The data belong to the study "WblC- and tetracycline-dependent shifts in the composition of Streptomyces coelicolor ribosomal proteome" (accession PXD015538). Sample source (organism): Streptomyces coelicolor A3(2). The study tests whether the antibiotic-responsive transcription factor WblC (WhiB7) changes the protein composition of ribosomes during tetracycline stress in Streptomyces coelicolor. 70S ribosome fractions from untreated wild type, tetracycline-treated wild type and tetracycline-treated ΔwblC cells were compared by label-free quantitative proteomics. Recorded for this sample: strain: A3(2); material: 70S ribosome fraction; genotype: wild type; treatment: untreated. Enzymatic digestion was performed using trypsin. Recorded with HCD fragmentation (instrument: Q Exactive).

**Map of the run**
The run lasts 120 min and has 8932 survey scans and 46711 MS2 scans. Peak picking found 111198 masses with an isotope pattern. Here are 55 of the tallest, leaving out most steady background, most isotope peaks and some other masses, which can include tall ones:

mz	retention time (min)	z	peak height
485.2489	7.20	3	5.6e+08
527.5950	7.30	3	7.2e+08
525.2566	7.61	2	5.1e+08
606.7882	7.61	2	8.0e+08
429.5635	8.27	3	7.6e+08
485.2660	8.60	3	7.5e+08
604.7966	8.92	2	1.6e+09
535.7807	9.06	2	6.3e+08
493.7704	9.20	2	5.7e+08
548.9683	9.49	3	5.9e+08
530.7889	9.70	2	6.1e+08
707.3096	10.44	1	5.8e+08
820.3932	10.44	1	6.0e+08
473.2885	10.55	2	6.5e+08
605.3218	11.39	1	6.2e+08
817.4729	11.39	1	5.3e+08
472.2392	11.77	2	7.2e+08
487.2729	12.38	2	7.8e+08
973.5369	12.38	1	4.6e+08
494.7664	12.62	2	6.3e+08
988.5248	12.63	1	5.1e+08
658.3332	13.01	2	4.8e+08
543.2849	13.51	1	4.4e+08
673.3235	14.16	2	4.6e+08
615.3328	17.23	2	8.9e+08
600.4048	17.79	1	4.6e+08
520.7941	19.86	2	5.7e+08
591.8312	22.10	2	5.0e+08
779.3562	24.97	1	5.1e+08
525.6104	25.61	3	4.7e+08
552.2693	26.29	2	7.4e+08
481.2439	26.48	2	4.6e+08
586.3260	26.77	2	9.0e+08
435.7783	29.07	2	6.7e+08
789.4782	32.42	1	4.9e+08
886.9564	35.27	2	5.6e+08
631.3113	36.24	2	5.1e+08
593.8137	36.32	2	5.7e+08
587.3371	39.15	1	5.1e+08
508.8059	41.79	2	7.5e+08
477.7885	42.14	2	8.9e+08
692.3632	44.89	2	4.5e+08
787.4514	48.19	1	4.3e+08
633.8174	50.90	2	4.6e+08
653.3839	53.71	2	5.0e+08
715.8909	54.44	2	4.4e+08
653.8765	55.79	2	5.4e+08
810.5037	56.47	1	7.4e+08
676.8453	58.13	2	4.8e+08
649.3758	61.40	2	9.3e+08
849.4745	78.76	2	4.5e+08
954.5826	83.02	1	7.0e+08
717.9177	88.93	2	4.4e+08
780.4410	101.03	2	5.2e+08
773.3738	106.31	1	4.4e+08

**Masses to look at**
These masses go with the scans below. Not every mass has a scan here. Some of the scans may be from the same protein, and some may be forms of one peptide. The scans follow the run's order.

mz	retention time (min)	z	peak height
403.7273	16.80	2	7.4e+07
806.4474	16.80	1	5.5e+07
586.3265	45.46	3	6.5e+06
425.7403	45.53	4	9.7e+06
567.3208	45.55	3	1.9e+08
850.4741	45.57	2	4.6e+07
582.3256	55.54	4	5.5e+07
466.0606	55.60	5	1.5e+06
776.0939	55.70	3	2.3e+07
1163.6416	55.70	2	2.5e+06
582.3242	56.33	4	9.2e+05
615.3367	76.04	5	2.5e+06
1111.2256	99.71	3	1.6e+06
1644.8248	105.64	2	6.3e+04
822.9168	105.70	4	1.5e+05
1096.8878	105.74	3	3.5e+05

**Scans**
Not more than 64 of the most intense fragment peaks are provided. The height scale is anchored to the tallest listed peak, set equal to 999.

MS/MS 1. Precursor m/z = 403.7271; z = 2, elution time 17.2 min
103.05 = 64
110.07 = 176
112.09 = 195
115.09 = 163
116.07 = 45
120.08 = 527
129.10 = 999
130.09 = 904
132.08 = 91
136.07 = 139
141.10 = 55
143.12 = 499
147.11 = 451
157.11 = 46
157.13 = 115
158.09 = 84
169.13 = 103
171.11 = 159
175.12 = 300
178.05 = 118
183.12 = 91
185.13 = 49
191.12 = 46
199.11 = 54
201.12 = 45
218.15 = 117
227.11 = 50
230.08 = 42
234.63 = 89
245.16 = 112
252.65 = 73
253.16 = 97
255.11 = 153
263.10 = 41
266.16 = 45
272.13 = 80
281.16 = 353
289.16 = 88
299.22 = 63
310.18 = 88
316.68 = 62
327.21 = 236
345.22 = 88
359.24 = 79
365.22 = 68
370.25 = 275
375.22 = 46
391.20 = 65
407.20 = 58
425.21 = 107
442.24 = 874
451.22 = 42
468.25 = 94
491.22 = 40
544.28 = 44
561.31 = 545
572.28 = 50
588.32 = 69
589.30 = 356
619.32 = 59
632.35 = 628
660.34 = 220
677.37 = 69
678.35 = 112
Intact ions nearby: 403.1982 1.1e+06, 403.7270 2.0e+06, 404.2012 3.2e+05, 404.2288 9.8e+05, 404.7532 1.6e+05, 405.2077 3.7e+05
Top candidate: GLRDFAK
P(correct): 0.99
Runners-up: none close
Ions assigned: 147.11 (y(1)) | 218.15 (y(2)) | 365.22 (y(3)) | 171.11 (b(2)) | 327.21 (b(3)) | 442.24 (b(4)) | 589.30 (b(5)) | 660.34 (b(6)) | 129.10 (y(1)-18) | 130.09 (y(1)-17) | 201.12 (y(2)-17) | 619.32 (y(5)-17) | 310.18 (b(3)-17) | 425.21 (b(4)-17) | 572.28 (b(5)-17) | 143.12 (a(2)) | 299.22 (a(3)) | 561.31 (a(5)) | 632.35 (a(6)) | 263.10 (int. DF) | 272.13 (int. RD) | 112.09 (imm(R-17)) | 120.08 (imm(F))

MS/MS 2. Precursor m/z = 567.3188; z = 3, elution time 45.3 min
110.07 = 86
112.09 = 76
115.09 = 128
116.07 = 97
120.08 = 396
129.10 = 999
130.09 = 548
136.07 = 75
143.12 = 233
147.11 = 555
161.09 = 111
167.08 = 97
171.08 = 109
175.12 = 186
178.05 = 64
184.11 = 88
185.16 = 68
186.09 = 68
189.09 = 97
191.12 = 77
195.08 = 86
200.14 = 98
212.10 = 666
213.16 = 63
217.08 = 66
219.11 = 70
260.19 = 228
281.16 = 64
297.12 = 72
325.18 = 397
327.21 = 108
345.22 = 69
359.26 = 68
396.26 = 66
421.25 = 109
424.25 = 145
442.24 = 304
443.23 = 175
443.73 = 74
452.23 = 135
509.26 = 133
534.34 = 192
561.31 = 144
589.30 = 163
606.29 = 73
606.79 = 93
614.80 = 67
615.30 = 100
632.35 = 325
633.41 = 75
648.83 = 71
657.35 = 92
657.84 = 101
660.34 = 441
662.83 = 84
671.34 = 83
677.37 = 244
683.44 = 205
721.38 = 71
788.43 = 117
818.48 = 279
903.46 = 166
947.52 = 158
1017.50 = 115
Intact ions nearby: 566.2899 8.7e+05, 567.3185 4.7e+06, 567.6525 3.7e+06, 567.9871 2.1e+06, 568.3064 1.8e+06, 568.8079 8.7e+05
Relative to scan 1, this peptide measures about 893.49 Da heavier. Shared peaks include that scan's b(3), b(4), b(5), b(6) and y(1).
Top candidate: GLRDFAKDNPNLVIK
P(correct): 0.99
Runners-up: none close
Ions assigned: 147.11 (y(1)) | 260.19 (y(2)) | 359.26 (y(3)) | 683.44 (y(6)) | 327.21 (b(3)) | 442.24 (b(4)) | 589.30 (b(5)) | 660.34 (b(6)) | 788.43 (b(7)) | 903.46 (b(8)) | 452.23 (b(8)(2+)) | 1017.50 (b(9)) | 509.26 (b(9)(2+)) | 614.80 (b(11)(2+)) | 671.34 (b(12)(2+)) | 129.10 (y(1)-18) | 130.09 (y(1)-17) | 606.29 (b(11)-17(2+)) | 662.83 (b(12)-17(2+)) | 143.12 (a(2)) | 632.35 (a(6)) | 561.31 (prec-18(3+)) | 184.11 (int. NP-28) | 185.16 (int. LV-28) | 191.12 (int. FA-28) | 200.14 (int. AK) | 212.10 (int. NP) | 213.16 (int. LV) | 219.11 (int. FA) | 325.18 (int. PNL) | 424.25 (int. PNLV) | 112.09 (imm(R-17)) | 120.08 (imm(F)) | 606.79 (b(11)-17(2+) M+1) | 615.30 (b(11)(2+) M+1)

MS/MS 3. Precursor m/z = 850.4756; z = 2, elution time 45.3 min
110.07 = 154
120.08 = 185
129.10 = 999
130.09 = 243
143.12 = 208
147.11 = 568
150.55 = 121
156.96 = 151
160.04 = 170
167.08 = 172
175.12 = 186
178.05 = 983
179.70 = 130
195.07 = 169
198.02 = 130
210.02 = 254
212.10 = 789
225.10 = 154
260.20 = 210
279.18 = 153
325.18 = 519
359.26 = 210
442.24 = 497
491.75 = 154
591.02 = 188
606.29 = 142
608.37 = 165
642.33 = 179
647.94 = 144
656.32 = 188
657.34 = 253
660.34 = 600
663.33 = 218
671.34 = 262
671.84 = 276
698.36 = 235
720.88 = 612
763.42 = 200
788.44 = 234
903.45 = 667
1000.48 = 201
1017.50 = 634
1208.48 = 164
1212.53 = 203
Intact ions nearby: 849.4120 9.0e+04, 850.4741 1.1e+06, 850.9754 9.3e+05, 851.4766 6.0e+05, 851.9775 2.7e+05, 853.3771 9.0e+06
Same neutral mass as scan 2, at another charge and at about the same time. Shared peaks include scan 2's b(6), b(7), b(8), b(9), b(12)(2+), y(1), y(2) and y(3).
Top candidate: GLRDFAKDNPNLVIK
P(correct): 0.99
Runners-up: none close
Ions assigned: 147.11 (y(1)) | 260.20 (y(2)) | 359.26 (y(3)) | 442.24 (b(4)) | 660.34 (b(6)) | 788.44 (b(7)) | 903.45 (b(8)) | 1017.50 (b(9)) | 671.34 (b(12)(2+)) | 720.88 (b(13)(2+)) | 129.10 (y(1)-18) | 130.09 (y(1)-17) | 642.33 (b(6)-18) | 1000.48 (b(9)-17) | 606.29 (b(11)-17(2+)) | 143.12 (a(2)) | 212.10 (int. NP) | 120.08 (imm(F))

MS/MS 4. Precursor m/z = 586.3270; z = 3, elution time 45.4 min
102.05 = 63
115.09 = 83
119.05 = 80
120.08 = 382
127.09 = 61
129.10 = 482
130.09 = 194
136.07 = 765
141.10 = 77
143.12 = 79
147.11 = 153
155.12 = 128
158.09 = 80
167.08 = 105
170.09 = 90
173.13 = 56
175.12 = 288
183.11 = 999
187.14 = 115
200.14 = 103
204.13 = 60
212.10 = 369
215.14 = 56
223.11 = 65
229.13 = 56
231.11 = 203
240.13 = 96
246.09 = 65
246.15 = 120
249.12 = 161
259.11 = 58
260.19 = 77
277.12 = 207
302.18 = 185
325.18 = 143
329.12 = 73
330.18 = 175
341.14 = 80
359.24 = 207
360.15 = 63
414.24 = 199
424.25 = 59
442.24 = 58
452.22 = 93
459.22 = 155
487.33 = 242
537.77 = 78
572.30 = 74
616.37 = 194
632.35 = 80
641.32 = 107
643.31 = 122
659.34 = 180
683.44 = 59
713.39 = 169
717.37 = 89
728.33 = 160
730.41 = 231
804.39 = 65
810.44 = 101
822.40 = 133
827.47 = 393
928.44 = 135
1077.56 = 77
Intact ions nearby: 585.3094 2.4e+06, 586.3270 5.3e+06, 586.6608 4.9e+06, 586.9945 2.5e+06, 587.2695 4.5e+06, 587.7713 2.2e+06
Top candidate: unassigned

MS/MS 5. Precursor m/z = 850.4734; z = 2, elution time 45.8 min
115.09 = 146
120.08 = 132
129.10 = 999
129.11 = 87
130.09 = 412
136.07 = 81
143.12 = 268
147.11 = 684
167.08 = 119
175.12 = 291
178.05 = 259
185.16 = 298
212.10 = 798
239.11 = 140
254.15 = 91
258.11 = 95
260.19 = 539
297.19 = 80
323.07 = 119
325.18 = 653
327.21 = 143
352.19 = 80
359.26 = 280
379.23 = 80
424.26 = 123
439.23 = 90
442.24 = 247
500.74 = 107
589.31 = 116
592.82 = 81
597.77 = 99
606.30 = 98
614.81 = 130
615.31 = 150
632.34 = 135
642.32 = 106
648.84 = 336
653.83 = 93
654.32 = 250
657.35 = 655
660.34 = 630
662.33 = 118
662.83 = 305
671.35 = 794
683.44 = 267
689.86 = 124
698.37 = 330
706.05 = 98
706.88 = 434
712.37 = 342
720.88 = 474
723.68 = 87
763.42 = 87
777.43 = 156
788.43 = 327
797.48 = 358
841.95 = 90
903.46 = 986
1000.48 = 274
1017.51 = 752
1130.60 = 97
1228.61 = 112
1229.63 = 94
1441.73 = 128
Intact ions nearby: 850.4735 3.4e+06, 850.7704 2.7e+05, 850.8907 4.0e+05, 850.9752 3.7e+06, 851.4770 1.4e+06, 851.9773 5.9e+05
Same neutral mass as scan 2, in a different charge state. Shared peaks include that scan's b(8), b(9), b(11)(2+), b(12)(2+), y(1), y(2), y(3) and y(6).
Top candidate: GLRDFAKDNPNLVIK
P(correct): 0.99
Runners-up: none close
Ions assigned: 147.11 (y(1)) | 260.19 (y(2)) | 359.26 (y(3)) | 683.44 (y(6)) | 797.48 (y(7)) | 327.21 (b(3)) | 442.24 (b(4)) | 589.31 (b(5)) | 660.34 (b(6)) | 788.43 (b(7)) | 903.46 (b(8)) | 1017.51 (b(9)) | 1228.61 (b(11)) | 614.81 (b(11)(2+)) | 671.35 (b(12)(2+)) | 720.88 (b(13)(2+)) | 777.43 (b(14)(2+)) | 129.10 (y(1)-18) | 130.09 (y(1)-17) | 642.32 (b(6)-18) | 1000.48 (b(9)-17) | 500.74 (b(9)-17(2+)) | 606.30 (b(11)-17(2+)) | 662.33 (b(12)-18(2+)) | 662.83 (b(12)-17(2+)) | 712.37 (b(13)-17(2+)) | 143.12 (a(2)) | 841.95 (prec-17(2+)) | 212.10 (int. NP) | 325.18 (int. PNL) | 424.26 (int. PNLV) | 439.23 (int. NPNL) | 120.08 (imm(F)) | 615.31 (b(11)(2+) M+1)

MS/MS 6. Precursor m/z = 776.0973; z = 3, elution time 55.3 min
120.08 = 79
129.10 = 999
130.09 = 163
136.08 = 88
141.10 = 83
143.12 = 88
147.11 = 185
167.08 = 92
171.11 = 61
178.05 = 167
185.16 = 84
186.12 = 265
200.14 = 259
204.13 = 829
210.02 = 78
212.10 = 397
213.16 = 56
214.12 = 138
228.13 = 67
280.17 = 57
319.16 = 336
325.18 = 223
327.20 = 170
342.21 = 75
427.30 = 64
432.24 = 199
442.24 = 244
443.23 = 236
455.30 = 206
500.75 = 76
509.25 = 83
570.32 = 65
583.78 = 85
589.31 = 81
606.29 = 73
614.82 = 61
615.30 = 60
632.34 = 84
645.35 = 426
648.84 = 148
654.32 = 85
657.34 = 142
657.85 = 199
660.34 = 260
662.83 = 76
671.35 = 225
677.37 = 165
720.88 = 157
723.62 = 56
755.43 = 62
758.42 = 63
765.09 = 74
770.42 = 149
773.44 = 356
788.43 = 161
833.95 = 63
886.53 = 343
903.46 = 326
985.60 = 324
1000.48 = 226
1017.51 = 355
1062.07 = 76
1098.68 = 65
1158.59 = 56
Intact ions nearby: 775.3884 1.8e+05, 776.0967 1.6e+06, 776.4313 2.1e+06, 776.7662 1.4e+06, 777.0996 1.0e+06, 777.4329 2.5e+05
Relative to scan 3, this peptide measures about 626.33 Da heavier. The peaks in common include scan 3's b(4), b(6), b(7), b(8), b(9), b(12)(2+), b(13)(2+) and y(1). Moved by the same mass: that scan's y(2) to 886.53 (y(9) here), y(3) to 985.60 (y(10) here).
Top candidate: GLRDFAKDNPNLVIKGGVLDGK
P(correct): 0.99
Runners-up: none close
Ions assigned: 147.11 (y(1)) | 204.13 (y(2)) | 319.16 (y(3)) | 432.24 (y(4)) | 645.35 (y(7)) | 773.44 (y(8)) | 886.53 (y(9)) | 985.60 (y(10)) | 1098.68 (y(11)) | 171.11 (b(2)) | 442.24 (b(4)) | 589.31 (b(5)) | 660.34 (b(6)) | 788.43 (b(7)) | 903.46 (b(8)) | 1017.51 (b(9)) | 509.25 (b(9)(2+)) | 671.35 (b(12)(2+)) | 720.88 (b(13)(2+)) | 1062.07 (b(20)(2+)) | 129.10 (y(1)-18) | 130.09 (y(1)-17) | 186.12 (y(2)-18) | 570.32 (y(6)-18) | 755.43 (y(8)-18) | 443.23 (b(8)-18(2+)) | 1000.48 (b(9)-17) | 500.75 (b(9)-17(2+)) | 606.29 (b(11)-17(2+)) | 662.83 (b(12)-17(2+)) | 143.12 (a(2)) | 632.34 (a(6)) | 770.42 (prec-17(3+)) | 185.16 (int. LV-28) | 200.14 (int. AK) | 212.10 (int. NP) | 213.16 (int. LV) | 214.12 (int. GGV) | 228.13 (int. NL) | 325.18 (int. PNL) | 327.20 (int. NLV) | 342.21 (int. KGGV) | 120.08 (imm(F))

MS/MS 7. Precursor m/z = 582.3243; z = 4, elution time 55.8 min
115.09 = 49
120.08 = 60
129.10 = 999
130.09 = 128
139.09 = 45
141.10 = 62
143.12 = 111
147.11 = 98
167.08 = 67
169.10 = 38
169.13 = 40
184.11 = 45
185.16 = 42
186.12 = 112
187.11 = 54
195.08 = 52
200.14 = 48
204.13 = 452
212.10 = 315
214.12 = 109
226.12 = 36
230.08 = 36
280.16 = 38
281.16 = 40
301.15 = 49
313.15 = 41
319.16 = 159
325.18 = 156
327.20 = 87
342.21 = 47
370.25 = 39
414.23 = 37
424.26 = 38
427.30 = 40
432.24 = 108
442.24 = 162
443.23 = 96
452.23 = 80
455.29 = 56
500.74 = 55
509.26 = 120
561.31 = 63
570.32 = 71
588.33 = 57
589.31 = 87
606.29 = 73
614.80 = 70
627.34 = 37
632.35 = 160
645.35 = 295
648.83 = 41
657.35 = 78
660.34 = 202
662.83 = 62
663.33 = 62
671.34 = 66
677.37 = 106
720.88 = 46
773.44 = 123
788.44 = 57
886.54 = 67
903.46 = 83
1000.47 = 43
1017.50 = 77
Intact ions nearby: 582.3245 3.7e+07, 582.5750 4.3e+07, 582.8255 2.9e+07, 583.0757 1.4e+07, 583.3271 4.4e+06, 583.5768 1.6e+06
The same neutral mass as scan 6, at another charge. Shared peaks include scan 6's b(12)(2+), b(13)(2+), y(1), y(2), y(3), y(4), y(7) and y(8).
Top candidate: GLRDFAKDNPNLVIKGGVLDGK
P(correct): 0.99
Runners-up: none close
Ions assigned: 147.11 (y(1)) | 204.13 (y(2)) | 319.16 (y(3)) | 432.24 (y(4)) | 588.33 (y(6)) | 645.35 (y(7)) | 773.44 (y(8)) | 442.24 (b(4)) | 589.31 (b(5)) | 660.34 (b(6)) | 788.44 (b(7)) | 903.46 (b(8)) | 452.23 (b(8)(2+)) | 1017.50 (b(9)) | 509.26 (b(9)(2+)) | 614.80 (b(11)(2+)) | 671.34 (b(12)(2+)) | 720.88 (b(13)(2+)) | 561.31 (b(15)(3+)) | 632.35 (b(18)(3+)) | 129.10 (y(1)-18) | 130.09 (y(1)-17) | 186.12 (y(2)-18) | 187.11 (y(2)-17) | 301.15 (y(3)-18) | 414.23 (y(4)-18) | 570.32 (y(6)-18) | 627.34 (y(7)-18) | 443.23 (b(8)-18(2+)) | 1000.47 (b(9)-17) | 500.74 (b(9)-17(2+)) | 606.29 (b(11)-17(2+)) | 662.83 (b(12)-17(2+)) | 143.12 (a(2)) | 184.11 (int. NP-28) | 200.14 (int. AK) | 212.10 (int. NP) | 214.12 (int. GGV) | 230.08 (int. DN) | 325.18 (int. PNL) | 342.21 (int. KGGV) | 120.08 (imm(F)) | 663.33 (b(12)-17(2+) M+1)

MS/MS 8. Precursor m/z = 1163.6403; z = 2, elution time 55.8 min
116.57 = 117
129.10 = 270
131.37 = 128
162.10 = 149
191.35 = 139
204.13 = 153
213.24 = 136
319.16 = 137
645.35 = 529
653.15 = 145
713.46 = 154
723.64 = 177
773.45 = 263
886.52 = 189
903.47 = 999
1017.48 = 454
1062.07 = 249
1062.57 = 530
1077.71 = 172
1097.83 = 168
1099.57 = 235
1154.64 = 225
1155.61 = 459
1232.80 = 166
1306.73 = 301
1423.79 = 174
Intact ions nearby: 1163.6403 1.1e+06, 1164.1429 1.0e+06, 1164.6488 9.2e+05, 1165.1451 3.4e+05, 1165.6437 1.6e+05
The same neutral mass as scan 7, in a different charge state and at about the same time. Recurring here: scan 7's b(8), b(9), y(2), y(3), y(7) and y(8).
Top candidate: GLRDFAKDNPNLVIKGGVLDGK
P(correct): 0.90
Runners-up: none close
Ions assigned: 204.13 (y(2)) | 319.16 (y(3)) | 645.35 (y(7)) | 773.45 (y(8)) | 886.52 (y(9)) | 1423.79 (y(14)) | 903.47 (b(8)) | 1017.48 (b(9)) | 1062.07 (b(20)(2+)) | 129.10 (y(1)-18) | 1154.64 (prec-18(2+)) | 1062.57 (b(20)(2+) M+1)

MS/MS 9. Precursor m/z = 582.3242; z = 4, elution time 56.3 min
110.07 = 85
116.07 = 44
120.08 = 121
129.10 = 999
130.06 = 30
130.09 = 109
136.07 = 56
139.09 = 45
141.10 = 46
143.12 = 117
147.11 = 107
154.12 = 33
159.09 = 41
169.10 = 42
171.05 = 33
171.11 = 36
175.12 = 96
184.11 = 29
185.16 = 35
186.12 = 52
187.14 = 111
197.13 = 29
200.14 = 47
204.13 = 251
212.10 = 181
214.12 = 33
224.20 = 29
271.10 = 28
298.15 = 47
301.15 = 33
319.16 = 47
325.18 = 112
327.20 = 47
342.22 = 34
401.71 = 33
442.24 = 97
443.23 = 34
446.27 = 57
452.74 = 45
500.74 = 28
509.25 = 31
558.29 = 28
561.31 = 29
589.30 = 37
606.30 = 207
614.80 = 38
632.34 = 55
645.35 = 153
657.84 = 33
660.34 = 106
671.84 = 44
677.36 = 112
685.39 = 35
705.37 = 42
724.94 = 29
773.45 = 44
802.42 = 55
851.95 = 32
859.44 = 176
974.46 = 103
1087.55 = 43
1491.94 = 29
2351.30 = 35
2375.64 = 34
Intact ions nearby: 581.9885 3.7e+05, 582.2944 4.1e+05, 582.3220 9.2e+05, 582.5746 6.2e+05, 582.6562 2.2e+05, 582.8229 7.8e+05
Same precursor as scan 7. Recurring here: that scan's b(11)(2+), b(15)(3+), b(18)(3+), y(1), y(2), y(3), y(7) and y(8).
Top candidate: GLRDFAKDNPNLVIKGGVLDGK
P(correct): 0.99
Runners-up: none close
Ions assigned: 147.11 (y(1)) | 204.13 (y(2)) | 319.16 (y(3)) | 645.35 (y(7)) | 773.45 (y(8)) | 171.11 (b(2)) | 442.24 (b(4)) | 589.30 (b(5)) | 660.34 (b(6)) | 509.25 (b(9)(2+)) | 614.80 (b(11)(2+)) | 561.31 (b(15)(3+)) | 632.34 (b(18)(3+)) | 129.10 (y(1)-18) | 130.09 (y(1)-17) | 186.12 (y(2)-18) | 301.15 (y(3)-18) | 443.23 (b(8)-18(2+)) | 500.74 (b(9)-17(2+)) | 143.12 (a(2)) | 214.12 (int. GGV) | 325.18 (int. PNL) | 120.08 (imm(F))

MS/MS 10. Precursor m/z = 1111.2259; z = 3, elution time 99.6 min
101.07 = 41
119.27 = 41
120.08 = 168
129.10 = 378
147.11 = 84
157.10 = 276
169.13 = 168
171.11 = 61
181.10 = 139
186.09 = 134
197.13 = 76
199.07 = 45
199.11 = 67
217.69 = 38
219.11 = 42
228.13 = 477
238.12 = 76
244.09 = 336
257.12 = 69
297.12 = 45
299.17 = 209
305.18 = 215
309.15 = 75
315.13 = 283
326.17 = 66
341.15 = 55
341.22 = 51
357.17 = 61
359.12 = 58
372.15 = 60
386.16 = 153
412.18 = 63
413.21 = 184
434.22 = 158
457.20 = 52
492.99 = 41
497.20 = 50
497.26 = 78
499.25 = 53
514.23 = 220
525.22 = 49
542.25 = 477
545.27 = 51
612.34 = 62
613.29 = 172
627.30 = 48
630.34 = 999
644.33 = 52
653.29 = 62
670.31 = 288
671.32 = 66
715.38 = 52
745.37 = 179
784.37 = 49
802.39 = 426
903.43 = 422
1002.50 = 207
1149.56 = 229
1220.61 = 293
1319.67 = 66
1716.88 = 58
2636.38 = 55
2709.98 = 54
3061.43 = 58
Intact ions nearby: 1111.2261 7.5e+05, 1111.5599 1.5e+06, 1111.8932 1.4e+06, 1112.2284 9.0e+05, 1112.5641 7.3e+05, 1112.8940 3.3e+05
Top candidate: [Carbamyl]-IAANEAGITLDDQLFAGPTAVAFVTGDPVESAK
P(correct): 0.90
Runners-up: none close
Ions assigned: 147.11 (y(1)) | 305.18 (y(3)) | 434.22 (y(4)) | 630.34 (y(6)) | 745.37 (y(7)) | 802.39 (y(8)) | 903.43 (y(9)) | 1002.50 (y(10)) | 1149.56 (y(11)) | 1220.61 (y(12)) | 1319.67 (y(13)) | 1716.88 (y(18)) | 157.10 (b(1)) | 228.13 (b(2)) | 299.17 (b(3)) | 413.21 (b(4)) | 542.25 (b(5)) | 613.29 (b(6)) | 670.31 (b(7)) | 612.34 (y(6)-18) | 784.37 (y(8)-18) | 525.22 (b(5)-17) | 653.29 (b(7)-17) | 129.10 (a(1)) | 169.13 (int. PV-28) | 171.11 (int. GI) | 181.10 (int. PT-18) | 186.09 (int. AN) | 197.13 (int. PV) | 199.11 (int. PT) | 219.11 (int. FA) | 244.09 (int. NE) | 257.12 (int. AAN) | 297.12 (int. ANE-18) | 315.13 (int. ANE) | 326.17 (int. PVE) | 357.17 (int. DQL) | 359.12 (int. DDQ) | 372.15 (int. NEAG) | 386.16 (int. AANE) | 101.07 (imm(Q)) | 120.08 (imm(F))

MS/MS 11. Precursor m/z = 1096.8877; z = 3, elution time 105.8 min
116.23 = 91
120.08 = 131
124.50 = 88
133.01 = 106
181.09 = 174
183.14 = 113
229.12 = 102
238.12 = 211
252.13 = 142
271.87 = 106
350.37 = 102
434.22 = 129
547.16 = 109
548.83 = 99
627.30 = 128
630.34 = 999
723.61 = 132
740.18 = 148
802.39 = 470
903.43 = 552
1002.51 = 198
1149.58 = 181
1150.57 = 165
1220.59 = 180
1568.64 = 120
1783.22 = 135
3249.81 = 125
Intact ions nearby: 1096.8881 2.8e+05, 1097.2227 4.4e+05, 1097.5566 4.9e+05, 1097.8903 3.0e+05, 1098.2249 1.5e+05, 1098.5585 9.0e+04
Against scan 10, the neutral mass is about 43.01 Da lighter. Recurring here: that scan's y(4), y(6), y(8), y(9), y(10), y(11) and y(12). Moved by the same mass: scan 10's b(7) to 627.30.
Top candidate: IAANEAGITLDDQLFAGPTAVAFVTGDPVESAK
P(correct): 0.90
Runners-up: none close
Ions assigned: 434.22 (y(4)) | 630.34 (y(6)) | 802.39 (y(8)) | 903.43 (y(9)) | 1002.51 (y(10)) | 1149.58 (y(11)) | 1220.59 (y(12)) | 627.30 (b(7)) | 229.12 (int. LD) | 120.08 (imm(F))

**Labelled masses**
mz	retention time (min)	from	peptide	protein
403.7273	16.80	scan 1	GLRDFAK	rplJ
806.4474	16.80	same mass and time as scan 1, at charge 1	GLRDFAK	rplJ
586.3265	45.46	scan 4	no label	-
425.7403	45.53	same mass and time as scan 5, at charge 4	GLRDFAKDNPNLVIK	rplJ
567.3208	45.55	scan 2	GLRDFAKDNPNLVIK	rplJ
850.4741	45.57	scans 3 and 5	GLRDFAKDNPNLVIK	rplJ
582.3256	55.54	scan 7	GLRDFAKDNPNLVIKGGVLDGK	rplJ
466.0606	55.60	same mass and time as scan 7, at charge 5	GLRDFAKDNPNLVIKGGVLDGK	rplJ
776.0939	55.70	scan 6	GLRDFAKDNPNLVIKGGVLDGK	rplJ
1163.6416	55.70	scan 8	GLRDFAKDNPNLVIKGGVLDGK	rplJ
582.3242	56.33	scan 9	GLRDFAKDNPNLVIKGGVLDGK	rplJ
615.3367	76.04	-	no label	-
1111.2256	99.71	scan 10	[Carbamyl]-IAANEAGITLDDQLFAGPTAVAFVTGDPVESAK	rplJ
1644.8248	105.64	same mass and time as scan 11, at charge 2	IAANEAGITLDDQLFAGPTAVAFVTGDPVESAK	rplJ
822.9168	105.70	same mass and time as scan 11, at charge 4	IAANEAGITLDDQLFAGPTAVAFVTGDPVESAK	rplJ
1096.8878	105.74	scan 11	IAANEAGITLDDQLFAGPTAVAFVTGDPVESAK	rplJ

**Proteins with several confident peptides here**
- Scans 1, 2, 3, 5, 6, 7, 8, 9, 10 and 11: 4 peptides of Large ribosomal subunit protein uL10 (rplJ, P41103). These scans cover residues 59-113 of its 176 residues.